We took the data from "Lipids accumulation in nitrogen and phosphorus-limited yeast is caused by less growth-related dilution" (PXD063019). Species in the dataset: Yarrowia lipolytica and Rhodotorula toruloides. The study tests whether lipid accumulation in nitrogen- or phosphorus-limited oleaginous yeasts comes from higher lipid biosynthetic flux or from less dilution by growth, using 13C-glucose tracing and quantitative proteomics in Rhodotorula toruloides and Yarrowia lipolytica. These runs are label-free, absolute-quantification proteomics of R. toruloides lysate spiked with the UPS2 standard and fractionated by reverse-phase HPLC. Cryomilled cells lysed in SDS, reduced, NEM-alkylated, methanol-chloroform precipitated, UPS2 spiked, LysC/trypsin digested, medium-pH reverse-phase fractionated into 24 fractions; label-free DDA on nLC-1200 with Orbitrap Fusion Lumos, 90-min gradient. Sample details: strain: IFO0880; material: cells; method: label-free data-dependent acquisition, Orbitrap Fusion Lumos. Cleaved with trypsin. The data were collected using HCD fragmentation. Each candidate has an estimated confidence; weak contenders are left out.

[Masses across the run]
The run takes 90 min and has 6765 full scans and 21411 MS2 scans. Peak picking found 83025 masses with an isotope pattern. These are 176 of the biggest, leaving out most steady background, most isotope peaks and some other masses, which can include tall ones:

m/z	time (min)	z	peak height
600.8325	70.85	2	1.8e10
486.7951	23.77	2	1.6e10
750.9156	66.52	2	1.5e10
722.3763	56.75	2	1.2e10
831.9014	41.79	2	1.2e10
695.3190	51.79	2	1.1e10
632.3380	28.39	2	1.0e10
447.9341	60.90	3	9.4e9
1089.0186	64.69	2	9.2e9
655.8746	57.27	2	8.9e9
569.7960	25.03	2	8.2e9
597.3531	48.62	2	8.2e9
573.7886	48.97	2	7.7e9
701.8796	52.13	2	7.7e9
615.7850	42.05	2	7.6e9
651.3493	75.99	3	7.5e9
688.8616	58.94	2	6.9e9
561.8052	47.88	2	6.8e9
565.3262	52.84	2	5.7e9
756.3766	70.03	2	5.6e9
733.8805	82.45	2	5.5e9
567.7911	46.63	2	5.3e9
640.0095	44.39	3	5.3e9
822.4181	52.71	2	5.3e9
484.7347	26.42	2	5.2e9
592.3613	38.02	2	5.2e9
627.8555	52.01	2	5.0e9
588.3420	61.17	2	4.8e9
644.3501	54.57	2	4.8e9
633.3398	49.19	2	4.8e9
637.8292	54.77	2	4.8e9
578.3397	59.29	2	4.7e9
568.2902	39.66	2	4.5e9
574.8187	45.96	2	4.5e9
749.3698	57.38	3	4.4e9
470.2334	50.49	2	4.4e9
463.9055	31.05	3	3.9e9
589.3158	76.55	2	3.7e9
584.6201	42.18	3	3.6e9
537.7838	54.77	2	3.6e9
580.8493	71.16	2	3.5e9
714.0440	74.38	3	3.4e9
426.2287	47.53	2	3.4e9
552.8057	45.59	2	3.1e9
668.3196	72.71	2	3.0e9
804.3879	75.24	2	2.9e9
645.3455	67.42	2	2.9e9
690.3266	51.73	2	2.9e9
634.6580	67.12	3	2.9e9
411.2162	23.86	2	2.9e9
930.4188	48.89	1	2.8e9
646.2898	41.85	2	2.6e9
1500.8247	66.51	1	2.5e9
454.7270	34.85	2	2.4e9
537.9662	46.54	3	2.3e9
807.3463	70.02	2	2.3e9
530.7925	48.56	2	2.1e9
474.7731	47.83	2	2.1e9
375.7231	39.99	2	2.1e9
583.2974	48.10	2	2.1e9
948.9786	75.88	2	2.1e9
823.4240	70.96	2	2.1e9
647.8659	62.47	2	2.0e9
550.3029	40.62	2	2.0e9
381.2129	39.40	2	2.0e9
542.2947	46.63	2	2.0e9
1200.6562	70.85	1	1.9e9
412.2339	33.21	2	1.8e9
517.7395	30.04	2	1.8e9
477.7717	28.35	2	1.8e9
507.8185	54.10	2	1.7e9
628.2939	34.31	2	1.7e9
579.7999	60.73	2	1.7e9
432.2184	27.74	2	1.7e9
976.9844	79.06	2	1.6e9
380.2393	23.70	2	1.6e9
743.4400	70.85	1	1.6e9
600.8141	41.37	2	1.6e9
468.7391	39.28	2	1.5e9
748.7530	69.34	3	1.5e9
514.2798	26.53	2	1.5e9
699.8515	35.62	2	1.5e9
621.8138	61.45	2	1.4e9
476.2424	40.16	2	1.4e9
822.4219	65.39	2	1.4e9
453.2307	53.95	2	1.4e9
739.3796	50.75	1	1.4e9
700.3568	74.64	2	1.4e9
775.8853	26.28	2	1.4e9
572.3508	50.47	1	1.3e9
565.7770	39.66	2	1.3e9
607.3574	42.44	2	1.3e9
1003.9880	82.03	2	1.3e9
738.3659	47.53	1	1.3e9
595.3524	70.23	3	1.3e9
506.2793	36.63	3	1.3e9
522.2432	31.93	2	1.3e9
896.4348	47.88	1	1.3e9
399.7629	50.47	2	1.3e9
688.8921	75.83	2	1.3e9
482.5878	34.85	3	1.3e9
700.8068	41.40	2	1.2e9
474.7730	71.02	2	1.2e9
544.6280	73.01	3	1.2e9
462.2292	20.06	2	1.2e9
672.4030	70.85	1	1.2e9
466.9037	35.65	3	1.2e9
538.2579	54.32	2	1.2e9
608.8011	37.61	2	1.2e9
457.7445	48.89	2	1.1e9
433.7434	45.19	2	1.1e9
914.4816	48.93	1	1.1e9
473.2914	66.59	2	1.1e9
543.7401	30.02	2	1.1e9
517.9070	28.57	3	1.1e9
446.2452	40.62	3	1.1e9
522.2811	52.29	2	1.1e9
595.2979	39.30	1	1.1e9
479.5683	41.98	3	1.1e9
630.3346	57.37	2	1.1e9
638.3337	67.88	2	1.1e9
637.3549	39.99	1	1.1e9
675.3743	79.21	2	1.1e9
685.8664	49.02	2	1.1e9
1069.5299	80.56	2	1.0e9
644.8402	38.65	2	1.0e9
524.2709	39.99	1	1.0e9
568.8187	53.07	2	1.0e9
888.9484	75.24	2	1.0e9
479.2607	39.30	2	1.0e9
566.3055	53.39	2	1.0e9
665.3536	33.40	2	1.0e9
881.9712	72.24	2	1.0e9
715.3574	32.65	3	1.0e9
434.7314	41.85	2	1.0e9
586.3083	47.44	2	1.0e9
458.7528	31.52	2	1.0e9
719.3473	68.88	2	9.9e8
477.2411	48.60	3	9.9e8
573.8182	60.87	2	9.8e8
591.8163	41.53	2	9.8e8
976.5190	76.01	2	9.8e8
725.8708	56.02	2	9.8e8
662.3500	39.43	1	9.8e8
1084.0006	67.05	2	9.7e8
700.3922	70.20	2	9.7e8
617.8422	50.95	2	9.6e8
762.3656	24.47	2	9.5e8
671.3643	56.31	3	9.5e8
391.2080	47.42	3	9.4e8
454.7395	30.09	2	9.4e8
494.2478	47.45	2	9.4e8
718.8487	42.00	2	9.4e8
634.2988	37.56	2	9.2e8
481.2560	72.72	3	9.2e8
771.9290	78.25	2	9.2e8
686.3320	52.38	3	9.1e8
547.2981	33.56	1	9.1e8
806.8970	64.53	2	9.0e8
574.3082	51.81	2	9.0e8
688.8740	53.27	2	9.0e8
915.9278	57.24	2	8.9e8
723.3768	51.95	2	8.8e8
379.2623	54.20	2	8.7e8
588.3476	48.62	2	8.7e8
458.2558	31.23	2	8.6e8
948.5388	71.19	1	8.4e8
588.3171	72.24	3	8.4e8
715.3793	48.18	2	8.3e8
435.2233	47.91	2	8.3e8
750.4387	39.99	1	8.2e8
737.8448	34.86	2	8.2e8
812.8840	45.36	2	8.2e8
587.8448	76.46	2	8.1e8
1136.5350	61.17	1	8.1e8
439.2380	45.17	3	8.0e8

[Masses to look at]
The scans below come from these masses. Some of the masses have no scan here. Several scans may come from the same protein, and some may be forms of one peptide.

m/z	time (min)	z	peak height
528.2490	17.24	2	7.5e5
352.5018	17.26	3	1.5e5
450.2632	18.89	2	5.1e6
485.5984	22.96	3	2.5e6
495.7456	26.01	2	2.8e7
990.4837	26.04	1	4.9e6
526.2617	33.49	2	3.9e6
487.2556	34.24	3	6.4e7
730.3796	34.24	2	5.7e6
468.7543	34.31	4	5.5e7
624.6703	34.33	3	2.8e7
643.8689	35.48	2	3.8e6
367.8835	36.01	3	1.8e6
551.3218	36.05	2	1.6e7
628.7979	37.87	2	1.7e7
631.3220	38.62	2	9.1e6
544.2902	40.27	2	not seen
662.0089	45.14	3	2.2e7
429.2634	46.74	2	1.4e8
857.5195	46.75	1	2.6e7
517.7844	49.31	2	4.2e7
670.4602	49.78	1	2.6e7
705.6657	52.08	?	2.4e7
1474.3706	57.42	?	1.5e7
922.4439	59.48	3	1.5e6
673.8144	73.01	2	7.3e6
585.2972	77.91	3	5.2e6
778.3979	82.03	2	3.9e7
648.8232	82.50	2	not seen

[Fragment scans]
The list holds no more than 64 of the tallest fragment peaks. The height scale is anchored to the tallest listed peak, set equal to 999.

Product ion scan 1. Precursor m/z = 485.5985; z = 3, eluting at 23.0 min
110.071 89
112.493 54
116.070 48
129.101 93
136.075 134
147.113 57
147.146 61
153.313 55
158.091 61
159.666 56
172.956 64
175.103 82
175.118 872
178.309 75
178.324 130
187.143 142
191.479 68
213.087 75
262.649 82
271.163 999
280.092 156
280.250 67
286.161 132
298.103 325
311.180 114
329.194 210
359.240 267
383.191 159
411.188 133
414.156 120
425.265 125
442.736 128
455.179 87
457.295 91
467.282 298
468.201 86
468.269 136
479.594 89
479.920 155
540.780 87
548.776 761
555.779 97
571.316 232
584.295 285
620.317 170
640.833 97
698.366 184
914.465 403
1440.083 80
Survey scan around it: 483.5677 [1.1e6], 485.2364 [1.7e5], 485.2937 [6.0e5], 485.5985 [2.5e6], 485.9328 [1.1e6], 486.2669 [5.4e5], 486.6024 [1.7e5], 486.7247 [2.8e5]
Explained peaks:
| m/z | ion |
|---|---|
| 175.118 | y1 |
| 359.240 | y3 |
| 571.316 | y5 |
| 286.161 | y5²⁺ |
| 914.465 | y9 |
| 271.163 | b4²⁺ |
| 442.736 | b8²⁺ |
| 548.776 | b10²⁺ |
| 584.295 | b11²⁺ |
| 640.833 | b12²⁺ |
| 158.091 | y1-NH3 |
| 262.649 | b4-NH3²⁺ |
| 479.594 | precursor-H2O³⁺ |
| 479.920 | precursor-NH3³⁺ |
| 213.087 | internal-PD |
Ranking:
#1 RRLDQSGAPDAIR (probable)
Protein: FGENESH: predicted gene_1.120 protein (FGENESH: predicted gene_1.120, A0A0K3C3V7)

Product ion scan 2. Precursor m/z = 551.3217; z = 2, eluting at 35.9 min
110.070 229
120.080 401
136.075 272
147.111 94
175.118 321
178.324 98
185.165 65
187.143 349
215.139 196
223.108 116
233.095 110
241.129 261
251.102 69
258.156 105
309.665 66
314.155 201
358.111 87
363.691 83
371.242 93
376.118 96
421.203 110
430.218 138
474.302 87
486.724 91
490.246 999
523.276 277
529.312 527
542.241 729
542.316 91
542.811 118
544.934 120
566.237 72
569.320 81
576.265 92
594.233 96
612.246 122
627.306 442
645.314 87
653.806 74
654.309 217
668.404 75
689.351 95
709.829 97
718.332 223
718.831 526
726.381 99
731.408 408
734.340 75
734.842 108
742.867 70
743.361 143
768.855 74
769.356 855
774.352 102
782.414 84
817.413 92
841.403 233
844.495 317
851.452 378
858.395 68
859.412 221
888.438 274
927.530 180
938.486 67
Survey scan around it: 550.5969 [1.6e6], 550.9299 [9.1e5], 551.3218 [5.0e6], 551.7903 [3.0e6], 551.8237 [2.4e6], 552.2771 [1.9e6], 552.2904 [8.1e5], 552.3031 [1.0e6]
Explained peaks:
| m/z | ion |
|---|---|
| 175.118 | y1 |
| 731.408 | y7 |
| 844.495 | y8 |
| 258.156 | b2 |
| 371.242 | b3 |
| 668.404 | b6 |
| 927.530 | b9 |
| 529.312 | y5-H2O |
| 241.129 | b2-NH3 |
| 542.316 | precursor-H2O²⁺ |
| 542.811 | precursor-NH3²⁺ |
Ranking:
#1 TRLPSLTSAR (probable)
Protein: Uncharacterized protein (FGENESH: predicted gene_1.396, A0A0K3C7S4)

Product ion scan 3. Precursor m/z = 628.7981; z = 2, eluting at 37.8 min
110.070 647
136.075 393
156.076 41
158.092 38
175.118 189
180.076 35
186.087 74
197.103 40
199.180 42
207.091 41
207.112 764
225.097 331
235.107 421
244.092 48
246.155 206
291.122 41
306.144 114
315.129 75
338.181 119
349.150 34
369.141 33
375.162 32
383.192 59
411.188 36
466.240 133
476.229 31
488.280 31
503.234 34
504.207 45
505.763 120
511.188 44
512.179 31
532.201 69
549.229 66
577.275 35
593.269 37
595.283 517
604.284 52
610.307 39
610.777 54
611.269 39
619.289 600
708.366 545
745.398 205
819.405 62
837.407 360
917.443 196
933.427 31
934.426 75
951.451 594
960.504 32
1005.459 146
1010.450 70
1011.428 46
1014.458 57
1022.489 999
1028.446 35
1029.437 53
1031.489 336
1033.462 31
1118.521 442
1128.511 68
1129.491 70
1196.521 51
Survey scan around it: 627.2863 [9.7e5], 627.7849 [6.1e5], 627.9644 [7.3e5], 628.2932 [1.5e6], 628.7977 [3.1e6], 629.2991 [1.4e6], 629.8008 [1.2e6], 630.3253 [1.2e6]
Explained peaks:
| m/z | ion |
|---|---|
| 175.118 | y1 |
| 338.181 | y2 |
| 466.240 | y3 |
| 595.283 | y4 |
| 708.366 | y5 |
| 837.407 | y6 |
| 951.451 | y7 |
| 476.229 | y7²⁺ |
| 1022.489 | y8 |
| 235.107 | b2 |
| 306.144 | b3 |
| 549.229 | b5 |
| 158.092 | y1-NH3 |
| 577.275 | y4-H2O |
| 819.405 | y6-H2O |
| 934.426 | y7-NH3 |
| 1005.459 | y8-NH3 |
| 503.234 | y8-NH3²⁺ |
| 532.201 | b5-NH3 |
| 207.112 | a2 |
| 186.087 | internal-AN |
| 244.092 | internal-NE |
| 315.129 | internal-ANE |
| 349.150 | internal-YAN |
| 136.075 | imm(Y) |
Ranking:
#1 AYANEIEQYR (confident)
Protein: BY PROTMAP: gi|472580356|gb|EMS18166.1| peroxisomal biogenesis factor 5 [Rhodosporidium toruloides NP11] gi|647398419|emb|CDR42278.1| RHTO0S06e12222g1_1 [Rhodosporidium toruloides] (FGENESH: predicted gene_3.668, A0A0K3CGR8)
Another precursor seems to contribute: HSNGDAWLEAR, 2+, precursor 628.29. Ions: b2 225.097, y2 246.155, y4 488.280, b5 511.188, y6 745.398, y8 917.443, y9 1031.489, y10 1118.521

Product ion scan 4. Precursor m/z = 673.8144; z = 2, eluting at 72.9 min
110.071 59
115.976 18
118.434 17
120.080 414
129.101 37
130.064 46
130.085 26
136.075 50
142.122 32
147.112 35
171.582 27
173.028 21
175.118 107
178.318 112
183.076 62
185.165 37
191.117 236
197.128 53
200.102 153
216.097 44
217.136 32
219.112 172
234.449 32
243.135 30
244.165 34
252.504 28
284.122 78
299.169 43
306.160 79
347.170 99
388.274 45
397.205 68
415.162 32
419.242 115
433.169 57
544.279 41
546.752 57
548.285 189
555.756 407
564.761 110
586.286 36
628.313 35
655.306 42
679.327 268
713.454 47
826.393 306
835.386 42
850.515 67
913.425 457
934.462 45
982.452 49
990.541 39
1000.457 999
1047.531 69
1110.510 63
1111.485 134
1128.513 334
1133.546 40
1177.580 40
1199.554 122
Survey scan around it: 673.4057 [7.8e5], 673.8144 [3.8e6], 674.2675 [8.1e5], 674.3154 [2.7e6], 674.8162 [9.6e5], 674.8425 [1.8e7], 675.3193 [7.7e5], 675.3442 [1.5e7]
Explained peaks:
| m/z | ion |
|---|---|
| 175.118 | y1 |
| 306.160 | y2 |
| 419.242 | y3 |
| 548.285 | y4 |
| 679.327 | y5 |
| 826.393 | y6 |
| 913.425 | y7 |
| 1000.457 | y8 |
| 1128.513 | y9 |
| 564.761 | y9²⁺ |
| 1199.554 | y10 |
| 219.112 | b2 |
| 347.170 | b3 |
| 982.452 | y8-H2O |
| 1110.510 | y9-H2O |
| 1111.485 | y9-NH3 |
| 555.756 | y9-H2O²⁺ |
| 191.117 | a2 |
| 200.102 | internal-AQ |
| 216.097 | internal-QS |
| 243.135 | internal-EL |
| 120.080 | imm(F) |
Ranking:
#1 FAQSSFMELMR (confident)
Protein: BY PROTMAP: gi|472580356|gb|EMS18166.1| peroxisomal biogenesis factor 5 [Rhodosporidium toruloides NP11] gi|647398419|emb|CDR42278.1| RHTO0S06e12222g1_1 [Rhodosporidium toruloides] (FGENESH: predicted gene_3.668, A0A0K3CGR8)

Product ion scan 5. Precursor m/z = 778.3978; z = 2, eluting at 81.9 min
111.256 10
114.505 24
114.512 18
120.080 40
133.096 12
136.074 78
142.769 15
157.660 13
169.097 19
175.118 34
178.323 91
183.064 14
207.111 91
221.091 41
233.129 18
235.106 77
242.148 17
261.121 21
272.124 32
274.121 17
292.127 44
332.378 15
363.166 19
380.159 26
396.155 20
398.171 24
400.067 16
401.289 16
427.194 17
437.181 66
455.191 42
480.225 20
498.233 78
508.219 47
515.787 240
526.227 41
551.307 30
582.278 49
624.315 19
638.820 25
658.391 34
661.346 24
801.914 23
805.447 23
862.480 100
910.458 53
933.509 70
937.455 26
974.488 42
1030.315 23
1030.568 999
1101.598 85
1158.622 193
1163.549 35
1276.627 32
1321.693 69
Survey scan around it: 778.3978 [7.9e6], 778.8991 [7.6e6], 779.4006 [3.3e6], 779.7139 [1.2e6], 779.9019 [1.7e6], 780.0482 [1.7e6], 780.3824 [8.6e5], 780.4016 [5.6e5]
Explained peaks:
| m/z | ion |
|---|---|
| 175.118 | y1 |
| 401.289 | y3 |
| 658.391 | y5 |
| 805.447 | y6 |
| 862.480 | y7 |
| 933.509 | y8 |
| 1030.568 | y9 |
| 515.787 | y9²⁺ |
| 1101.598 | y10 |
| 551.307 | y10²⁺ |
| 1158.622 | y11 |
| 1321.693 | y12 |
| 661.346 | y12²⁺ |
| 235.106 | b2 |
| 398.171 | b3 |
| 455.191 | b4 |
| 526.227 | b5 |
| 380.159 | b3-H2O |
| 437.181 | b4-H2O |
| 508.219 | b5-H2O |
| 207.111 | a2 |
| 427.194 | a4 |
| 498.233 | a5 |
| 169.097 | internal-AP |
| 221.091 | internal-YG |
| 242.148 | internal-QL |
| 292.127 | internal-YGA |
| 120.080 | imm(F) |
| 136.074 | imm(Y) |
Ranking:
#1 SFYGAPAGFEQLLR (confident)
Protein: Putative subunit of the heterotrimeric G protein (AAT19DRAFT_16141, A0A2T0A5V4)

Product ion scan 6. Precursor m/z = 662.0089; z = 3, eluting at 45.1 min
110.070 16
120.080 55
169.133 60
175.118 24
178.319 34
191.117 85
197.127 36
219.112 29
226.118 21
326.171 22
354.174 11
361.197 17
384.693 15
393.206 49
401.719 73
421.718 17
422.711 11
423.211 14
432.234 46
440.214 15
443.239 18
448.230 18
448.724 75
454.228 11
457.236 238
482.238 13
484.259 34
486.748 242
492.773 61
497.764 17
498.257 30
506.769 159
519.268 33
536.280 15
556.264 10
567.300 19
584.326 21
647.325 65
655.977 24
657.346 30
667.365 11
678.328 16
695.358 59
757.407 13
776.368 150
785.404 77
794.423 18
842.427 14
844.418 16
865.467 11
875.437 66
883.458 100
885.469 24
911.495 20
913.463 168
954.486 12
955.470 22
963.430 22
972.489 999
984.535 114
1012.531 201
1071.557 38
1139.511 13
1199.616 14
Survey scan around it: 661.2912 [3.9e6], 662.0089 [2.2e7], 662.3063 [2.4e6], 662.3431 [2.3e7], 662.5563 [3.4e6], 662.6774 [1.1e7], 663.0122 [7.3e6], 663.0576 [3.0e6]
Explained peaks:
| m/z | ion |
|---|---|
| 175.118 | y1 |
| 361.197 | y2 |
| 519.268 | y4 |
| 647.325 | y5 |
| 776.368 | y6 |
| 875.437 | y7 |
| 972.489 | y8 |
| 486.748 | y8²⁺ |
| 1071.557 | y9 |
| 536.280 | y9²⁺ |
| 1199.616 | y10 |
| 883.458 | y15²⁺ |
| 219.112 | b2 |
| 432.234 | b4 |
| 657.346 | b6 |
| 785.404 | b7 |
| 393.206 | b7²⁺ |
| 913.463 | b8 |
| 457.236 | b8²⁺ |
| 1012.531 | b9 |
| 506.769 | b9²⁺ |
| 954.486 | y8-H2O |
| 955.470 | y8-NH3 |
| 384.693 | b7-NH3²⁺ |
| 448.230 | b8-H2O²⁺ |
| 448.724 | b8-NH3²⁺ |
| 497.764 | b9-H2O²⁺ |
| 498.257 | b9-NH3²⁺ |
| 191.117 | a2 |
| 757.407 | a7 |
| 885.469 | a8 |
| 984.535 | a9 |
| 169.133 | internal-VP-CO |
| 197.127 | internal-VP |
| 226.118 | internal-PQ |
| 326.171 | internal-PVE |
| 454.228 | internal-PVEQ |
| 482.238 | internal-PQQQ |
| 120.080 | imm(F) |
Ranking:
#1 AFGRPQQQVPVEQSAWR (confident)
Protein: BY PROTMAP: gi|472580356|gb|EMS18166.1| peroxisomal biogenesis factor 5 [Rhodosporidium toruloides NP11] gi|647398419|emb|CDR42278.1| RHTO0S06e12222g1_1 [Rhodosporidium toruloides] (FGENESH: predicted gene_3.668, A0A0K3CGR8)

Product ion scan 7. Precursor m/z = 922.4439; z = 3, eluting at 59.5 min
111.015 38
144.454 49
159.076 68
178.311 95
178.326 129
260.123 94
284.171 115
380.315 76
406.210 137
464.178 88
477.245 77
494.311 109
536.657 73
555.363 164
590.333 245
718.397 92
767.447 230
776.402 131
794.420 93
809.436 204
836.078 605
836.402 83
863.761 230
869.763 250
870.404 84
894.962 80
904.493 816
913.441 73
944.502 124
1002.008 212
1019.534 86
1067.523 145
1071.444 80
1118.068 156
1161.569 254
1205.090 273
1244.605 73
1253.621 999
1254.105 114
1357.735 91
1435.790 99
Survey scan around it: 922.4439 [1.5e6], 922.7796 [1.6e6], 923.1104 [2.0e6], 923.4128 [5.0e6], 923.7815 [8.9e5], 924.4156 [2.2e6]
Explained peaks: -
Ranking: none found

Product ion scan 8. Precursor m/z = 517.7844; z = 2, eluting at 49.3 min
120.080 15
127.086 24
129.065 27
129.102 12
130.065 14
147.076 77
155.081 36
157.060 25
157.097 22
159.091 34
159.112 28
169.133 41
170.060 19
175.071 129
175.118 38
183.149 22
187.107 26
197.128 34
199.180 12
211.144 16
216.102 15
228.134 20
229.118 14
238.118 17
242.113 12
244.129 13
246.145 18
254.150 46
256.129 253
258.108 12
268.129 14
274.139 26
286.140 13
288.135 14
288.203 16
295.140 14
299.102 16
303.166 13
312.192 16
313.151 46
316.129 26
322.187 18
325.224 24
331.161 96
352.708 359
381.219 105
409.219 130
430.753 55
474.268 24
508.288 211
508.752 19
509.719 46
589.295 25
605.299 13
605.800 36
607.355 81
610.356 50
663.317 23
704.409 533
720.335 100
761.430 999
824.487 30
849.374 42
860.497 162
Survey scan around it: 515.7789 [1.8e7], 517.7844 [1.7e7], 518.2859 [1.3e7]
Explained peaks:
| m/z | ion |
|---|---|
| 175.118 | y1 |
| 322.187 | y2 |
| 409.219 | y3 |
| 508.288 | y4 |
| 607.355 | y5 |
| 704.409 | y6 |
| 352.708 | y6²⁺ |
| 761.430 | y7 |
| 381.219 | y7²⁺ |
| 860.497 | y8 |
| 430.753 | y8²⁺ |
| 474.268 | y9²⁺ |
| 175.071 | b2 |
| 274.139 | b3 |
| 331.161 | b4 |
| 157.060 | b2-H2O |
| 256.129 | b3-H2O |
| 313.151 | b4-H2O |
| 147.076 | a2 |
| 246.145 | a3 |
| 303.166 | a4 |
| 127.086 | internal-GP-CO |
| 129.102 | internal-VG-CO |
| 155.081 | internal-GP |
| 157.097 | internal-VG |
| 159.112 | internal-SV-CO |
| 169.133 | internal-PV-CO |
| 187.107 | internal-SV |
| 197.128 | internal-PV |
| 244.129 | internal-SVG |
| 254.150 | internal-VGP |
| 120.080 | imm(F) |
Ranking:
#1 SSVGPVVSFR (confident)
Protein: BY PROTMAP: gi|472588227|gb|EMS25699.1| cleavage stimulation factor subunit 2 [Rhodosporidium toruloides NP11] gi|647396013|emb|CDR38030.1| RHTO0S03e02080g1_1 [Rhodosporidium toruloides] (FGENESH: predicted gene_8.115, A0A0K3CFB7)

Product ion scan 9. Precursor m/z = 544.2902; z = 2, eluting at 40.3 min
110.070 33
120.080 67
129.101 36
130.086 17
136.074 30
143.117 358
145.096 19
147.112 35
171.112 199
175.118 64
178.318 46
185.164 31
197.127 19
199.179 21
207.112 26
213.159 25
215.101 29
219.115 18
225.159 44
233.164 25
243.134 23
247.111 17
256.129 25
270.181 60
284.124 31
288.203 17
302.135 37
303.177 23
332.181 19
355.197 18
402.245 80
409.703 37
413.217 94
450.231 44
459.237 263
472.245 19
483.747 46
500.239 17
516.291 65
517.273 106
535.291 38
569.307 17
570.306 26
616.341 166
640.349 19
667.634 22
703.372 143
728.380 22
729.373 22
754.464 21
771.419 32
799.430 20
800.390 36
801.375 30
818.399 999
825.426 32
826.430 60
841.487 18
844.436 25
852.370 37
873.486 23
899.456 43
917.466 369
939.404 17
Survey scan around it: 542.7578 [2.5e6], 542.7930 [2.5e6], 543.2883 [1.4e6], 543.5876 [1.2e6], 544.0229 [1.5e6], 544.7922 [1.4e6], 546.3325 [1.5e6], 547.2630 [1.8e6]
Explained peaks:
| m/z | ion |
|---|---|
| 175.118 | y1 |
| 303.177 | y2 |
| 402.245 | y3 |
| 517.273 | y4 |
| 616.341 | y5 |
| 703.372 | y6 |
| 818.399 | y7 |
| 409.703 | y7²⁺ |
| 917.466 | y8 |
| 459.237 | y8²⁺ |
| 171.112 | b2 |
| 270.181 | b3 |
| 800.390 | y7-H2O |
| 801.375 | y7-NH3 |
| 899.456 | y8-H2O |
| 450.231 | y8-H2O²⁺ |
| 143.117 | a2 |
| 185.164 | internal-IV-CO |
| 213.159 | internal-IV |
| 215.101 | internal-VN[+0.9840] |
| 284.124 | internal-VN[+0.9840]S-H2O |
| 302.135 | internal-VN[+0.9840]S |
Ranking:
#1 GIVN[+0.9840]SVDVQR (confident)
Protein: Putative subunit of the heterotrimeric G protein (AAT19DRAFT_16141, A0A2T0A5V4)

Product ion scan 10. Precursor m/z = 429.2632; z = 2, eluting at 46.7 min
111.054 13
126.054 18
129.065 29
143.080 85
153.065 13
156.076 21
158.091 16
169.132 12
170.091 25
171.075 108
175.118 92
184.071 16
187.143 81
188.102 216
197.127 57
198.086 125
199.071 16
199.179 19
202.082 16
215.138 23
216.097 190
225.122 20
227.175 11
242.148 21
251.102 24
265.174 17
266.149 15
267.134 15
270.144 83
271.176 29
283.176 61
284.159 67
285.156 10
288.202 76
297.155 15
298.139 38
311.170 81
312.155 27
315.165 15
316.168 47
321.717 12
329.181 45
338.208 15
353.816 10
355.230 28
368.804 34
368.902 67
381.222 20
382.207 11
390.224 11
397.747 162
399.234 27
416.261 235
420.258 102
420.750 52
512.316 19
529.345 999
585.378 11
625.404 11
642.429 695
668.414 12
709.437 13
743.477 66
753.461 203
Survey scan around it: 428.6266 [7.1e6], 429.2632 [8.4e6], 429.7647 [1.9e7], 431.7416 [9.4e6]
Explained peaks:
| m/z | ion |
|---|---|
| 175.118 | y1 |
| 288.202 | y2 |
| 416.261 | y3 |
| 529.345 | y4 |
| 265.174 | y4²⁺ |
| 642.429 | y5 |
| 321.717 | y5²⁺ |
| 743.477 | y6 |
| 216.097 | b2 |
| 329.181 | b3 |
| 158.091 | y1-NH3 |
| 271.176 | y2-NH3 |
| 399.234 | y3-NH3 |
| 512.316 | y4-NH3 |
| 625.404 | y5-NH3 |
| 198.086 | b2-H2O |
| 199.071 | b2-NH3 |
| 311.170 | b3-H2O |
| 312.155 | b3-NH3 |
| 188.102 | a2 |
| 420.258 | precursor-H2O²⁺ |
| 420.750 | precursor-NH3²⁺ |
| 187.143 | internal-TI-CO |
| 197.127 | internal-TI-H2O |
| 199.179 | internal-IL-CO |
| 215.138 | internal-TI |
| 227.175 | internal-IL |
| 242.148 | internal-LQ |
| 355.230 | internal-ILQ |
Ranking:
#1 NTILQIR (confident)
Protein: BY PROTMAP: gi|472588227|gb|EMS25699.1| cleavage stimulation factor subunit 2 [Rhodosporidium toruloides NP11] gi|647396013|emb|CDR38030.1| RHTO0S03e02080g1_1 [Rhodosporidium toruloides] (FGENESH: predicted gene_8.115, A0A0K3CFB7)

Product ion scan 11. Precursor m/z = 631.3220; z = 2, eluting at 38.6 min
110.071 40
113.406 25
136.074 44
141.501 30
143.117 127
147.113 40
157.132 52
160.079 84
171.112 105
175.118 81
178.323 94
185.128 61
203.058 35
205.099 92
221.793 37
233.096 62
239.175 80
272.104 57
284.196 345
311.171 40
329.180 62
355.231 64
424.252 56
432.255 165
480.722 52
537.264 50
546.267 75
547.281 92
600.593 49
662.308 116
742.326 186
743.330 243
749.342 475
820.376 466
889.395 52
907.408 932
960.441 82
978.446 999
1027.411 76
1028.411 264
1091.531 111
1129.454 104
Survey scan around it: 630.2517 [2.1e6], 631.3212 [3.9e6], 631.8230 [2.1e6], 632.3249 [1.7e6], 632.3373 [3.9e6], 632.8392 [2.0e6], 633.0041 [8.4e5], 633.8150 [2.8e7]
Explained peaks:
| m/z | ion |
|---|---|
| 175.118 | y1 |
| 432.255 | y4 |
| 547.281 | y5 |
| 662.308 | y6 |
| 749.342 | y7 |
| 820.376 | y8 |
| 907.408 | y9 |
| 978.446 | y10 |
| 1091.531 | y11 |
| 546.267 | y11²⁺ |
| 171.112 | b2 |
| 284.196 | b3 |
| 355.231 | b4 |
| 889.395 | y9-H2O |
| 960.441 | y10-H2O |
| 480.722 | y10-H2O²⁺ |
| 537.264 | y11-H2O²⁺ |
| 424.252 | b5-H2O |
| 143.117 | a2 |
| 157.132 | internal-IA-CO |
| 185.128 | internal-IA |
Ranking:
#1 GLIASASDDGTVR (confident)
Protein: Putative subunit of the heterotrimeric G protein (AAT19DRAFT_16141, A0A2T0A5V4)

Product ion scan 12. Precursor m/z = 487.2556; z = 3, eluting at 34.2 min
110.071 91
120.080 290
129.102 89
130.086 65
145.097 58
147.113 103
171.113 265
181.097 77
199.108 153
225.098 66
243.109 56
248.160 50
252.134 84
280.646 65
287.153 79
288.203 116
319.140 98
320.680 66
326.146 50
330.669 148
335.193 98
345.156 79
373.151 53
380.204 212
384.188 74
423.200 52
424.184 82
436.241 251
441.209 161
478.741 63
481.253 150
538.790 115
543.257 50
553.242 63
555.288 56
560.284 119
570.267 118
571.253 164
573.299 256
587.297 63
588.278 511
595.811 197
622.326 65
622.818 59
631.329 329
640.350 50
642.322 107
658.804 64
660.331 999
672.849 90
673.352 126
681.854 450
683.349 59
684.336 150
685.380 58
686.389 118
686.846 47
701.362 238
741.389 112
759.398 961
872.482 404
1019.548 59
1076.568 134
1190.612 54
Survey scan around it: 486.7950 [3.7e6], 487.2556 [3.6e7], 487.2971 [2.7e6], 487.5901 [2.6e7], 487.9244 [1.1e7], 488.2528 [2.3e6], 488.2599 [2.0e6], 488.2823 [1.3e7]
Explained peaks:
| m/z | ion |
|---|---|
| 147.113 | y1 |
| 248.160 | y2 |
| 335.193 | y3 |
| 436.241 | y4 |
| 573.299 | y5 |
| 287.153 | y5²⁺ |
| 660.331 | y6 |
| 330.669 | y6²⁺ |
| 759.398 | y7 |
| 380.204 | y7²⁺ |
| 872.482 | y8 |
| 1019.548 | y9 |
| 1076.568 | y10 |
| 538.790 | y10²⁺ |
| 1190.612 | y11 |
| 595.811 | y11²⁺ |
| 631.329 | y12²⁺ |
| 681.854 | y13²⁺ |
| 199.108 | b2 |
| 384.188 | b4 |
| 441.209 | b5 |
| 588.278 | b6 |
| 701.362 | b7 |
| 129.102 | y1-H2O |
| 130.086 | y1-NH3 |
| 555.288 | y5-H2O |
| 642.322 | y6-H2O |
| 741.389 | y7-H2O |
| 587.297 | y11-NH3²⁺ |
| 622.326 | y12-H2O²⁺ |
| 622.818 | y12-NH3²⁺ |
| 672.849 | y13-H2O²⁺ |
| 181.097 | b2-H2O |
| 252.134 | b3-H2O |
| 423.200 | b5-H2O |
| 424.184 | b5-NH3 |
| 570.267 | b6-H2O |
| 571.253 | b6-NH3 |
| 683.349 | b7-H2O |
| 684.336 | b7-NH3 |
| 171.113 | a2 |
| 560.284 | a6 |
| 481.253 | precursor-H2O³⁺ |
| 225.098 | internal-SH |
| 243.109 | internal-ANG |
| 319.140 | internal-NGF |
| 326.146 | internal-SHT |
| 110.071 | imm(H) |
| 120.080 | imm(F) |
| 673.352 | y13-H2O²⁺ M+1 |
Ranking:
#1 PTANGFIVSHTSTK (confident)
Protein: Pentafunctional AROM polypeptide (FGENESH: predicted gene_5.443, A0A0K3CEP5)

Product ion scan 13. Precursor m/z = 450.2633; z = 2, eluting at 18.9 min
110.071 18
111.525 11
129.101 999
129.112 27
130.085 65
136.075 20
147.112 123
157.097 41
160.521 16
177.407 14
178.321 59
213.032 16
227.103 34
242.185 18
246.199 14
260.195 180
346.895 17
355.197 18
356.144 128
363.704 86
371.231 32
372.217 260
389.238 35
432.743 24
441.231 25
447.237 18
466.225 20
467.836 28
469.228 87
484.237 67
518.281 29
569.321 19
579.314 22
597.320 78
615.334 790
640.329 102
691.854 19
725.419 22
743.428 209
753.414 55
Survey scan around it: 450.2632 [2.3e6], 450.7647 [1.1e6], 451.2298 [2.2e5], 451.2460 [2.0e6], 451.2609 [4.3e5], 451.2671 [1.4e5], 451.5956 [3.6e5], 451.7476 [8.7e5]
Explained peaks:
| m/z | ion |
|---|---|
| 147.112 | y1 |
| 260.195 | y2 |
| 389.238 | y3 |
| 518.281 | y4 |
| 615.334 | y5 |
| 743.428 | y6 |
| 372.217 | y6²⁺ |
| 157.097 | b2 |
| 640.329 | b6 |
| 753.414 | b7 |
| 130.085 | y1-NH3 |
| 242.185 | y2-H2O |
| 371.231 | y3-H2O |
| 597.320 | y5-H2O |
| 725.419 | y6-H2O |
| 363.704 | y6-NH3²⁺ |
| 129.101 | a2 |
| 227.103 | internal-PE |
| 355.197 | internal-KPE |
| 356.144 | internal-PEE |
| 469.228 | internal-PEEL |
| 484.237 | internal-KPEE |
Ranking:
#1 GVKPEELK (confident)
Protein: RHTO0S15e04962g1_1 (RHTO0S_15e04962g, A0A061BLT7)

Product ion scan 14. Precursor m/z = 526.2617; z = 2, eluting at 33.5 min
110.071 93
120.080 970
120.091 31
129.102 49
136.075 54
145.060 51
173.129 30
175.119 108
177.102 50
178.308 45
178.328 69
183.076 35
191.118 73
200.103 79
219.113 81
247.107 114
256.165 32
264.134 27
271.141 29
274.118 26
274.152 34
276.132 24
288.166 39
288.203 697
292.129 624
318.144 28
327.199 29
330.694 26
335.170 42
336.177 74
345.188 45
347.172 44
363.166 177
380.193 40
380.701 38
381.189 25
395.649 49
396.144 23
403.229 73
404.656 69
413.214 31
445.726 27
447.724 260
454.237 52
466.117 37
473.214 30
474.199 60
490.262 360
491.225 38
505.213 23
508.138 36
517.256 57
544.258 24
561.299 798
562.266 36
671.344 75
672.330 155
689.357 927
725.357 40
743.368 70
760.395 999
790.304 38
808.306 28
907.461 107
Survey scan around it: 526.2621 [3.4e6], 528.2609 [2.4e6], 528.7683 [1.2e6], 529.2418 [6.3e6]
Explained peaks:
| m/z | ion |
|---|---|
| 175.119 | y1 |
| 288.203 | y2 |
| 403.229 | y3 |
| 490.262 | y4 |
| 561.299 | y5 |
| 689.357 | y6 |
| 760.395 | y7 |
| 380.701 | y7²⁺ |
| 907.461 | y8 |
| 454.237 | y8²⁺ |
| 145.060 | b2 |
| 292.129 | b3 |
| 363.166 | b4 |
| 491.225 | b5 |
| 562.266 | b6 |
| 671.344 | y6-H2O |
| 672.330 | y6-NH3 |
| 336.177 | y6-H2O²⁺ |
| 743.368 | y7-NH3 |
| 445.726 | y8-NH3²⁺ |
| 274.118 | b3-H2O |
| 473.214 | b5-H2O |
| 474.199 | b5-NH3 |
| 264.134 | a3 |
| 335.170 | a4 |
| 517.256 | precursor-H2O²⁺ |
| 191.118 | internal-FA-CO |
| 200.103 | internal-AQ |
| 219.113 | internal-FA |
| 271.141 | internal-AQA |
| 276.132 | internal-GFA |
| 347.172 | internal-FAQ |
| 120.080 | imm(F) |
Ranking:
#1 SGFAQASDIR (confident)
Protein: FGENESH: predicted gene_16.61 protein (FGENESH: predicted gene_16.61, A0A0K3CNG5)

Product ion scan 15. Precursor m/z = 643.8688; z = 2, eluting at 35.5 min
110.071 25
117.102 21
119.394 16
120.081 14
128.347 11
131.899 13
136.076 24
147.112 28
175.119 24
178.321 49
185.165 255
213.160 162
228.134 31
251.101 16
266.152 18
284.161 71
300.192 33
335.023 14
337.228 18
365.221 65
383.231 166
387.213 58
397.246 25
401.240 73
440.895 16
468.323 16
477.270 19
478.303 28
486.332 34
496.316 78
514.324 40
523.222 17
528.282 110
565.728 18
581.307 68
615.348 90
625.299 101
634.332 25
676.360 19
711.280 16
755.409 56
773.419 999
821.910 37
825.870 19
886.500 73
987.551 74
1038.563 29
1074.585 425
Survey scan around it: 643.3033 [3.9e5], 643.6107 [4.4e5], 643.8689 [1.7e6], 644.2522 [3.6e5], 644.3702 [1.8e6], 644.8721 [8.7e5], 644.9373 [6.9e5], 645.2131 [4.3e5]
Explained peaks:
| m/z | ion |
|---|---|
| 147.112 | y1 |
| 477.270 | y5 |
| 676.360 | y7 |
| 773.419 | y8 |
| 387.213 | y8²⁺ |
| 886.500 | y9 |
| 987.551 | y10 |
| 1074.585 | y11 |
| 213.160 | b2 |
| 300.192 | b3 |
| 401.240 | b4 |
| 514.324 | b5 |
| 755.409 | y8-H2O |
| 383.231 | b4-H2O |
| 496.316 | b5-H2O |
| 185.165 | a2 |
| 486.332 | a5 |
Ranking:
#1 VISTIPAQGTATK (confident)
Protein: Pentafunctional AROM polypeptide (FGENESH: predicted gene_5.443, A0A0K3CEP5)

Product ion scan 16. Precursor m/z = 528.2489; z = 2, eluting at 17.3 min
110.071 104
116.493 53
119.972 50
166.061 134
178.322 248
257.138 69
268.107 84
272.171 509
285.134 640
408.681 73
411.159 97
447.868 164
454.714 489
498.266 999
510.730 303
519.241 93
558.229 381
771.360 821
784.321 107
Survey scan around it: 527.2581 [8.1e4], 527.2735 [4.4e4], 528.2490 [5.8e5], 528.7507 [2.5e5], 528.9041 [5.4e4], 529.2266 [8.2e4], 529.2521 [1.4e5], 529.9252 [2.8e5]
Explained peaks:
| m/z | ion |
|---|---|
| 272.171 | y2 |
| 498.266 | y4 |
| 771.360 | y7 |
| 454.714 | y8²⁺ |
| 285.134 | b2 |
| 558.229 | b5 |
| 784.321 | b7 |
| 257.138 | a2 |
| 519.241 | precursor-H2O²⁺ |
| 411.159 | internal-HGTD |
| 110.071 | imm(H) |
Ranking:
#1 FHGTDPEPR (confident)
Protein: BY PROTMAP: gi|647397094|emb|CDR39862.1| RHTO0S04e11056g1_1 [Rhodosporidium toruloides] (FGENESH: predicted gene_8.448, A0A0K3CJA5)

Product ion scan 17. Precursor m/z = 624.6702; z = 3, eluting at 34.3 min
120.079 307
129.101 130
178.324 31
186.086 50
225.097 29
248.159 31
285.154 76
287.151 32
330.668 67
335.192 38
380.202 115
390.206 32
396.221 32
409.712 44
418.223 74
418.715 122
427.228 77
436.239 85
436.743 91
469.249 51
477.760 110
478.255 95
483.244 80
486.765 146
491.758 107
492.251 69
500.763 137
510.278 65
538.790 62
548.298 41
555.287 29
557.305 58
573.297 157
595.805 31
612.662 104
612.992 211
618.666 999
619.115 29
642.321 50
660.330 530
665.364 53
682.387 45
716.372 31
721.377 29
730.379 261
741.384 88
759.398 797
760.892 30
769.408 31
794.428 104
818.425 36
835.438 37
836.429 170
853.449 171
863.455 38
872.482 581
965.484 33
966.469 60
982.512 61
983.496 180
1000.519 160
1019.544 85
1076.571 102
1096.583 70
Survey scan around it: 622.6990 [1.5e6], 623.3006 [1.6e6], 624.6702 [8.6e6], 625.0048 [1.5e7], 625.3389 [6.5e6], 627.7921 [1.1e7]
Relative to scan 12, the neutral mass is about 412.24 Da heavier. The peaks in common include scan 12's y6²⁺, y7, y7²⁺, y8, y9, y10, y10²⁺ and y11²⁺. Moved by the same mass: scan 12's b5 to 853.449 (b9 here), b6 to 1000.519 (b10 here).
Explained peaks:
| m/z | ion |
|---|---|
| 248.159 | y2 |
| 335.192 | y3 |
| 436.239 | y4 |
| 573.297 | y5 |
| 287.151 | y5²⁺ |
| 660.330 | y6 |
| 330.668 | y6²⁺ |
| 759.398 | y7 |
| 380.202 | y7²⁺ |
| 872.482 | y8 |
| 436.743 | y8²⁺ |
| 1019.544 | y9 |
| 510.278 | y9²⁺ |
| 1076.571 | y10 |
| 538.790 | y10²⁺ |
| 595.805 | y11²⁺ |
| 730.379 | y14²⁺ |
| 794.428 | y15²⁺ |
| 186.086 | b2 |
| 285.154 | b3 |
| 682.387 | b7 |
| 853.449 | b9 |
| 427.228 | b9²⁺ |
| 1000.519 | b10 |
| 500.763 | b10²⁺ |
| 557.305 | b11²⁺ |
| 769.408 | b15²⁺ |
| 863.455 | b17²⁺ |
| 129.101 | y1-H2O |
| 555.287 | y5-H2O |
| 642.321 | y6-H2O |
| 741.384 | y7-H2O |
| 721.377 | y14-H2O²⁺ |
| 396.221 | b4-NH3 |
| 665.364 | b7-NH3 |
| 390.206 | b8-NH3²⁺ |
| 835.438 | b9-H2O |
| 836.429 | b9-NH3 |
| 418.715 | b9-NH3²⁺ |
| 982.512 | b10-H2O |
| 983.496 | b10-NH3 |
| 491.758 | b10-H2O²⁺ |
| 492.251 | b10-NH3²⁺ |
| 1096.583 | b11-NH3 |
| 548.298 | b11-H2O²⁺ |
| 760.892 | b15-NH3²⁺ |
| 618.666 | precursor-H2O³⁺ |
| 225.097 | internal-SH |
| 120.079 | imm(F) |
Ranking:
#1 QGVKPTANGFIVSHTSTK (confident)
Protein: Pentafunctional AROM polypeptide (FGENESH: predicted gene_5.443, A0A0K3CEP5)

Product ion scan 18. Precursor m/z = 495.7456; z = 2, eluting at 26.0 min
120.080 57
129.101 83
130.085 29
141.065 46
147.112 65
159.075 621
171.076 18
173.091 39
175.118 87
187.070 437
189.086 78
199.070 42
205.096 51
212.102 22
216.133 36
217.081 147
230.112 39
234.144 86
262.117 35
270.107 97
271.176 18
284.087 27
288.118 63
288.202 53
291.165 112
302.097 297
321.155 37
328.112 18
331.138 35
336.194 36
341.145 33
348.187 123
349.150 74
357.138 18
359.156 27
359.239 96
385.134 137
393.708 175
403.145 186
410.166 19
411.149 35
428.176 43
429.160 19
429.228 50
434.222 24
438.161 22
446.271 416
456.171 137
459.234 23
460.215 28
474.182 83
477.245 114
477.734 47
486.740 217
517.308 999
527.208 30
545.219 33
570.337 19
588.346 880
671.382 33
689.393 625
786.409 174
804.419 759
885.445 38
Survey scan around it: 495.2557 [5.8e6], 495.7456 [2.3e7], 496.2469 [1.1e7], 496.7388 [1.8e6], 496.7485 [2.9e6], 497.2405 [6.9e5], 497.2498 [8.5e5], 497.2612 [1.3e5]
Explained peaks:
| m/z | ion |
|---|---|
| 175.118 | y1 |
| 288.202 | y2 |
| 359.239 | y3 |
| 446.271 | y4 |
| 517.308 | y5 |
| 588.346 | y6 |
| 689.393 | y7 |
| 804.419 | y8 |
| 187.070 | b2 |
| 302.097 | b3 |
| 403.145 | b4 |
| 474.182 | b5 |
| 545.219 | b6 |
| 271.176 | y2-NH3 |
| 570.337 | y6-H2O |
| 671.382 | y7-H2O |
| 336.194 | y7-H2O²⁺ |
| 786.409 | y8-H2O |
| 393.708 | y8-H2O²⁺ |
| 429.228 | y9-H2O²⁺ |
| 284.087 | b3-H2O |
| 385.134 | b4-H2O |
| 456.171 | b5-H2O |
| 527.208 | b6-H2O |
| 159.075 | a2 |
| 486.740 | precursor-H2O²⁺ |
| 173.091 | internal-TA |
| 189.086 | internal-DT-CO |
| 199.070 | internal-DT-H2O |
| 212.102 | internal-AAS-H2O |
| 217.081 | internal-DT |
| 230.112 | internal-AAS |
| 270.107 | internal-ADT-H2O |
| 288.118 | internal-ADT |
| 359.156 | internal-ADTA |
Ranking:
#1 DADTAASAIR (confident)
Protein: BY PROTMAP: gi|472588227|gb|EMS25699.1| cleavage stimulation factor subunit 2 [Rhodosporidium toruloides NP11] gi|647396013|emb|CDR38030.1| RHTO0S03e02080g1_1 [Rhodosporidium toruloides] (FGENESH: predicted gene_8.115, A0A0K3CFB7)

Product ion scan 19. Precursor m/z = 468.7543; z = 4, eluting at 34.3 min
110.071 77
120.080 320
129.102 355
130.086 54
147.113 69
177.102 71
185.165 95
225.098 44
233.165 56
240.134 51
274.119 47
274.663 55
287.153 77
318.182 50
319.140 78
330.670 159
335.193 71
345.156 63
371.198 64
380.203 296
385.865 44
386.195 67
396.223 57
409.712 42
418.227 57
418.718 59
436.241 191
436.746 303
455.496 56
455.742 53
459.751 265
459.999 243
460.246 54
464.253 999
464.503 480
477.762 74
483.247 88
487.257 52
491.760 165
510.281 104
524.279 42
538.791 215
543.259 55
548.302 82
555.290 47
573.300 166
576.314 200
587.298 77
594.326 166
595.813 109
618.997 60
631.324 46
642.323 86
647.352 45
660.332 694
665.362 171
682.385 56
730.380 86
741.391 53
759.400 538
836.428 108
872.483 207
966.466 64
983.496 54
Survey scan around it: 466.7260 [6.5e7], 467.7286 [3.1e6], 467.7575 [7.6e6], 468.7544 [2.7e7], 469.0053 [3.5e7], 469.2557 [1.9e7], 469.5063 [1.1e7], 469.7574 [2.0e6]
The same neutral mass as scan 17, at another charge and at about the same time. Shared peaks include scan 17's y7, y7²⁺, y8, y8²⁺, y9²⁺, y10²⁺, y11²⁺ and y14²⁺.
Explained peaks:
| m/z | ion |
|---|---|
| 147.113 | y1 |
| 335.193 | y3 |
| 436.241 | y4 |
| 573.300 | y5 |
| 287.153 | y5²⁺ |
| 660.332 | y6 |
| 330.670 | y6²⁺ |
| 759.400 | y7 |
| 380.203 | y7²⁺ |
| 872.483 | y8 |
| 436.746 | y8²⁺ |
| 510.281 | y9²⁺ |
| 538.791 | y10²⁺ |
| 595.813 | y11²⁺ |
| 730.380 | y14²⁺ |
| 487.257 | y14³⁺ |
| 682.385 | b7 |
| 129.102 | y1-H2O |
| 130.086 | y1-NH3 |
| 418.227 | y4-H2O |
| 555.290 | y5-H2O |
| 642.323 | y6-H2O |
| 741.391 | y7-H2O |
| 371.198 | y7-H2O²⁺ |
| 587.298 | y11-NH3²⁺ |
| 396.223 | b4-NH3 |
| 594.326 | b6-NH3 |
| 665.362 | b7-NH3 |
| 836.428 | b9-NH3 |
| 418.718 | b9-NH3²⁺ |
| 983.496 | b10-NH3 |
| 491.760 | b10-H2O²⁺ |
| 548.302 | b11-H2O²⁺ |
| 464.253 | precursor-H2O⁴⁺ |
| 464.503 | precursor-NH3⁴⁺ |
| 225.098 | internal-SH |
| 318.182 | internal-GFI |
| 319.140 | internal-NGF |
| 110.071 | imm(H) |
| 120.080 | imm(F) |
Ranking:
#1 QGVKPTANGFIVSHTSTK (confident)
Protein: Pentafunctional AROM polypeptide (FGENESH: predicted gene_5.443, A0A0K3CEP5)

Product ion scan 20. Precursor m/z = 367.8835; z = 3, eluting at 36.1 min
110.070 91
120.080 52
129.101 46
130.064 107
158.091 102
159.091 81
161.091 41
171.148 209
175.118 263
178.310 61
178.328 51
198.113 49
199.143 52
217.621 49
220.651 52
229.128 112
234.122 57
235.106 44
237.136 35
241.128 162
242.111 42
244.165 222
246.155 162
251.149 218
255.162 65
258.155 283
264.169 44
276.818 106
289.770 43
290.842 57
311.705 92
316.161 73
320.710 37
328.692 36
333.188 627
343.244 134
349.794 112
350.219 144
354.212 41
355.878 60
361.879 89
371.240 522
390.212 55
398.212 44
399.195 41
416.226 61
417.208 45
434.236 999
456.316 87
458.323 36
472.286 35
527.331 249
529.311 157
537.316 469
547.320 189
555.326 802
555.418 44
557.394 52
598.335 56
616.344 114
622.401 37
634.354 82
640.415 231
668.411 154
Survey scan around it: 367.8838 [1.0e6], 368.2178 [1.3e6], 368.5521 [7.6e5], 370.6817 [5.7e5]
Same neutral mass as scan 2, at another charge and at about the same time. The peaks in common include scan 2's b2, b3, b6 and y1.
Explained peaks:
| m/z | ion |
|---|---|
| 175.118 | y1 |
| 246.155 | y2 |
| 333.188 | y3 |
| 434.236 | y4 |
| 217.621 | y4²⁺ |
| 547.320 | y5 |
| 634.354 | y6 |
| 258.155 | b2 |
| 371.240 | b3 |
| 555.326 | b5 |
| 668.411 | b6 |
| 158.091 | y1-NH3 |
| 229.128 | y2-NH3 |
| 316.161 | y3-NH3 |
| 416.226 | y4-H2O |
| 417.208 | y4-NH3 |
| 529.311 | y5-H2O |
| 616.344 | y6-H2O |
| 241.128 | b2-NH3 |
| 354.212 | b3-NH3 |
| 537.316 | b5-H2O |
| 343.244 | a3 |
| 527.331 | a5 |
| 640.415 | a6 |
| 361.879 | precursor-H2O³⁺ |
Ranking:
#1 TRLPSLTSAR (confident)
Protein: Uncharacterized protein (FGENESH: predicted gene_1.396, A0A0K3C7S4)

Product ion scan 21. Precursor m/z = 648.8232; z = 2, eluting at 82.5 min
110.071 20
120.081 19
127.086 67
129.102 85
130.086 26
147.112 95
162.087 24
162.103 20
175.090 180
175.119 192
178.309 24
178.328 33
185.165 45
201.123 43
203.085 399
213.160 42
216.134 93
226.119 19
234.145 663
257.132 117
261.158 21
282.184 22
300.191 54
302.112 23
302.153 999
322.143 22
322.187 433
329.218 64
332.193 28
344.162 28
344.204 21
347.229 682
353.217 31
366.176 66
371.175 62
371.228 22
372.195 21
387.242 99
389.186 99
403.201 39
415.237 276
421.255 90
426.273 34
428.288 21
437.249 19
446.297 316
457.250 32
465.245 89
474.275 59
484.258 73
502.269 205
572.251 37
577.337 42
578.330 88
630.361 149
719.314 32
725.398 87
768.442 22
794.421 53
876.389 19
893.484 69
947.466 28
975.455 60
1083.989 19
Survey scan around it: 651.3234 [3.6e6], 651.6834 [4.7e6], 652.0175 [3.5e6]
Explained peaks:
| m/z | ion |
|---|---|
| 175.119 | y1 |
| 322.187 | y2 |
| 421.255 | y3 |
| 572.251 | y4 |
| 719.314 | y5 |
| 366.176 | b3 |
| 465.245 | b4 |
| 578.330 | b5 |
| 725.398 | b6 |
| 876.389 | b7 |
| 975.455 | b8 |
| 201.123 | a2 |
| 437.249 | a4 |
| 947.466 | a8 |
| 110.071 | imm(H) |
| 120.081 | imm(F) |
Ranking:
#1 IDHVIFC[+47.9847]VFR (probable)
Protein: RHTO0S15e04962g1_1 (RHTO0S_15e04962g, A0A061BLT7)

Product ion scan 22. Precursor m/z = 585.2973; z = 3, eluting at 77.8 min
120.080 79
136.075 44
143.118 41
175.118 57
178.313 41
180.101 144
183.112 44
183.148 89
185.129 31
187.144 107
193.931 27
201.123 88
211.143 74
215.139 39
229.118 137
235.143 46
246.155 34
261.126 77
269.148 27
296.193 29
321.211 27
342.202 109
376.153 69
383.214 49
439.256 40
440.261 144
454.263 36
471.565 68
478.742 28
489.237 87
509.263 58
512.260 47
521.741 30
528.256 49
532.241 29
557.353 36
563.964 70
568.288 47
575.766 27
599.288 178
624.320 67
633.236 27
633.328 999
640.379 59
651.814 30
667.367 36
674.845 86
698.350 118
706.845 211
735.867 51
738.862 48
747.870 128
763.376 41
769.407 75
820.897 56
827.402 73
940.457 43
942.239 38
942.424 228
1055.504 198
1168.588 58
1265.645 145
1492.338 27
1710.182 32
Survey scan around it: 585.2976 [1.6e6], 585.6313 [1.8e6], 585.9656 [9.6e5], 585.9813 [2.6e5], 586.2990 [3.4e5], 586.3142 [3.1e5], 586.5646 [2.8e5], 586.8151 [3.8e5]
Explained peaks:
| m/z | ion |
|---|---|
| 175.118 | y1 |
| 246.155 | y2 |
| 383.214 | y3 |
| 512.260 | y4 |
| 599.288 | y5 |
| 698.350 | y6 |
| 827.402 | y7 |
| 942.424 | y8 |
| 1055.504 | y9 |
| 528.256 | y9²⁺ |
| 1168.588 | y10 |
| 1265.645 | y11 |
| 633.328 | y11²⁺ |
| 706.845 | y12²⁺ |
| 471.565 | y12³⁺ |
| 763.376 | y13²⁺ |
| 509.263 | y13³⁺ |
| 820.897 | y14²⁺ |
| 229.118 | b2 |
| 342.202 | b3 |
| 489.237 | b4 |
| 624.320 | y11-H2O²⁺ |
| 674.845 | y12-CH4SO²⁺ |
| 201.123 | a2 |
| 563.964 | precursor-CH4SO³⁺ |
| 183.148 | internal-PL-CO |
| 211.143 | internal-PL |
| 261.126 | internal-IM[+15.9949] |
| 376.153 | internal-DIM[+15.9949] |
| 439.256 | internal-PLLD |
| 667.367 | internal-PLLDEV |
Ranking:
#1 LDIM[+15.9949]PLLDEVSEHAR (confident)
Protein: Pentafunctional AROM polypeptide (FGENESH: predicted gene_5.443, A0A0K3CEP5)

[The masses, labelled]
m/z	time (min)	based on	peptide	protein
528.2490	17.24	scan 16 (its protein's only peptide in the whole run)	FHGTDPEPR	BY PROTMAP: gi|647397094|emb|CDR39862.1| RHTO0S04e11056g1_1 [Rhodosporidium toruloides] (A0A0K3CJA5) (rests on one peptide)
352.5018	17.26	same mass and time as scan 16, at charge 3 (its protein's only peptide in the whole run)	FHGTDPEPR	BY PROTMAP: gi|647397094|emb|CDR39862.1| RHTO0S04e11056g1_1 [Rhodosporidium toruloides] (A0A0K3CJA5) (rests on one peptide)
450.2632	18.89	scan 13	GVKPEELK	RHTO0S15e04962g1_1 (A0A061BLT7)
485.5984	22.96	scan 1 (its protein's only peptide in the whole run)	RRLDQSGAPDAIR	FGENESH: predicted gene_1.120 protein (A0A0K3C3V7) (rests on one peptide)
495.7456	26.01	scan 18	DADTAASAIR	BY PROTMAP: gi|472588227|gb|EMS25699.1| cleavage stimulation factor subunit 2 [Rhodosporidium toruloides NP11] gi|647396013|emb|CDR38030.1| RHTO0S03e02080g1_1 [Rhodosporidium toruloides] (A0A0K3CFB7)
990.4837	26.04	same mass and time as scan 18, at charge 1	DADTAASAIR	BY PROTMAP: gi|472588227|gb|EMS25699.1| cleavage stimulation factor subunit 2 [Rhodosporidium toruloides NP11] gi|647396013|emb|CDR38030.1| RHTO0S03e02080g1_1 [Rhodosporidium toruloides] (A0A0K3CFB7)
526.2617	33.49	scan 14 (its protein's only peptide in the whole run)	SGFAQASDIR	FGENESH: predicted gene_16.61 protein (A0A0K3CNG5) (rests on one peptide)
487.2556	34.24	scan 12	PTANGFIVSHTSTK	Pentafunctional AROM polypeptide (A0A0K3CEP5)
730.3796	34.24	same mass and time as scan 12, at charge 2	PTANGFIVSHTSTK	Pentafunctional AROM polypeptide (A0A0K3CEP5)
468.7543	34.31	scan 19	QGVKPTANGFIVSHTSTK	Pentafunctional AROM polypeptide (A0A0K3CEP5)
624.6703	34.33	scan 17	QGVKPTANGFIVSHTSTK	Pentafunctional AROM polypeptide (A0A0K3CEP5)
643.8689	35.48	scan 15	VISTIPAQGTATK	Pentafunctional AROM polypeptide (A0A0K3CEP5)
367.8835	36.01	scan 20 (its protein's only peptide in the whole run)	TRLPSLTSAR	Uncharacterized protein (A0A0K3C7S4) (rests on one peptide)
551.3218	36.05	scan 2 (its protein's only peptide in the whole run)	TRLPSLTSAR	Uncharacterized protein (A0A0K3C7S4) (rests on one peptide)
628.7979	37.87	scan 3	AYANEIEQYR	BY PROTMAP: gi|472580356|gb|EMS18166.1| peroxisomal biogenesis factor 5 [Rhodosporidium toruloides NP11] gi|647398419|emb|CDR42278.1| RHTO0S06e12222g1_1 [Rhodosporidium toruloides] (A0A0K3CGR8)
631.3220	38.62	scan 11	GLIASASDDGTVR	Putative subunit of the heterotrimeric G protein (A0A2T0A5V4)
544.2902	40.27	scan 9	GIVN[+0.9840]SVDVQR	Putative subunit of the heterotrimeric G protein (A0A2T0A5V4)
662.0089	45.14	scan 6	AFGRPQQQVPVEQSAWR	BY PROTMAP: gi|472580356|gb|EMS18166.1| peroxisomal biogenesis factor 5 [Rhodosporidium toruloides NP11] gi|647398419|emb|CDR42278.1| RHTO0S06e12222g1_1 [Rhodosporidium toruloides] (A0A0K3CGR8)
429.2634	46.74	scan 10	NTILQIR	BY PROTMAP: gi|472588227|gb|EMS25699.1| cleavage stimulation factor subunit 2 [Rhodosporidium toruloides NP11] gi|647396013|emb|CDR38030.1| RHTO0S03e02080g1_1 [Rhodosporidium toruloides] (A0A0K3CFB7)
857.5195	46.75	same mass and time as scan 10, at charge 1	NTILQIR	BY PROTMAP: gi|472588227|gb|EMS25699.1| cleavage stimulation factor subunit 2 [Rhodosporidium toruloides NP11] gi|647396013|emb|CDR38030.1| RHTO0S03e02080g1_1 [Rhodosporidium toruloides] (A0A0K3CFB7)
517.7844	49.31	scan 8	SSVGPVVSFR	BY PROTMAP: gi|472588227|gb|EMS25699.1| cleavage stimulation factor subunit 2 [Rhodosporidium toruloides NP11] gi|647396013|emb|CDR38030.1| RHTO0S03e02080g1_1 [Rhodosporidium toruloides] (A0A0K3CFB7)
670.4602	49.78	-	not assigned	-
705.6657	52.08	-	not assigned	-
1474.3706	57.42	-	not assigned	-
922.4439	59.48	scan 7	not assigned	-
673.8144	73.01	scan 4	FAQSSFMELMR	BY PROTMAP: gi|472580356|gb|EMS18166.1| peroxisomal biogenesis factor 5 [Rhodosporidium toruloides NP11] gi|647398419|emb|CDR42278.1| RHTO0S06e12222g1_1 [Rhodosporidium toruloides] (A0A0K3CGR8)
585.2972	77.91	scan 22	LDIM[+15.9949]PLLDEVSEHAR	Pentafunctional AROM polypeptide (A0A0K3CEP5)
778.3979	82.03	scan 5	SFYGAPAGFEQLLR	Putative subunit of the heterotrimeric G protein (A0A2T0A5V4)
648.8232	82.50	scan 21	IDHVIFC[+47.9847]VFR	RHTO0S15e04962g1_1 (A0A061BLT7)

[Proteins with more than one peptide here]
- Scans 3, 4 and 6: 3 peptides of BY PROTMAP: gi|472580356|gb|EMS18166.1| peroxisomal biogenesis factor 5 [Rhodosporidium toruloides NP11] gi|647398419|emb|CDR42278.1| RHTO0S06e12222g1_1 [Rhodosporidium toruloides] (FGENESH: predicted gene_3.668, A0A0K3CGR8). These scans cover residues 125-141, 302-312 and 683-692 of its 891 residues.
- Scans 5, 9 and 11: 3 peptides of Putative subunit of the heterotrimeric G protein (AAT19DRAFT_16141, A0A2T0A5V4). These scans cover residues 172-181, 187-199 and 307-320 of its 397 residues.
- Scans 8, 10 and 18: 3 peptides of BY PROTMAP: gi|472588227|gb|EMS25699.1| cleavage stimulation factor subunit 2 [Rhodosporidium toruloides NP11] gi|647396013|emb|CDR38030.1| RHTO0S03e02080g1_1 [Rhodosporidium toruloides] (FGENESH: predicted gene_8.115, A0A0K3CFB7). These scans cover residues 35-44, 64-73 and 419-425 of its 434 residues.
- Scans 12, 15, 17, 19 and 22: 4 peptides of Pentafunctional AROM polypeptide (FGENESH: predicted gene_5.443, A0A0K3CEP5). These scans cover residues 1057-1074, 1408-1422 and 1535-1547 of its 1635 residues.
- Scans 13 and 21: 2 peptides of RHTO0S15e04962g1_1 (RHTO0S_15e04962g, A0A061BLT7). These scans cover residues 75-82 and 259-268 of its 327 residues.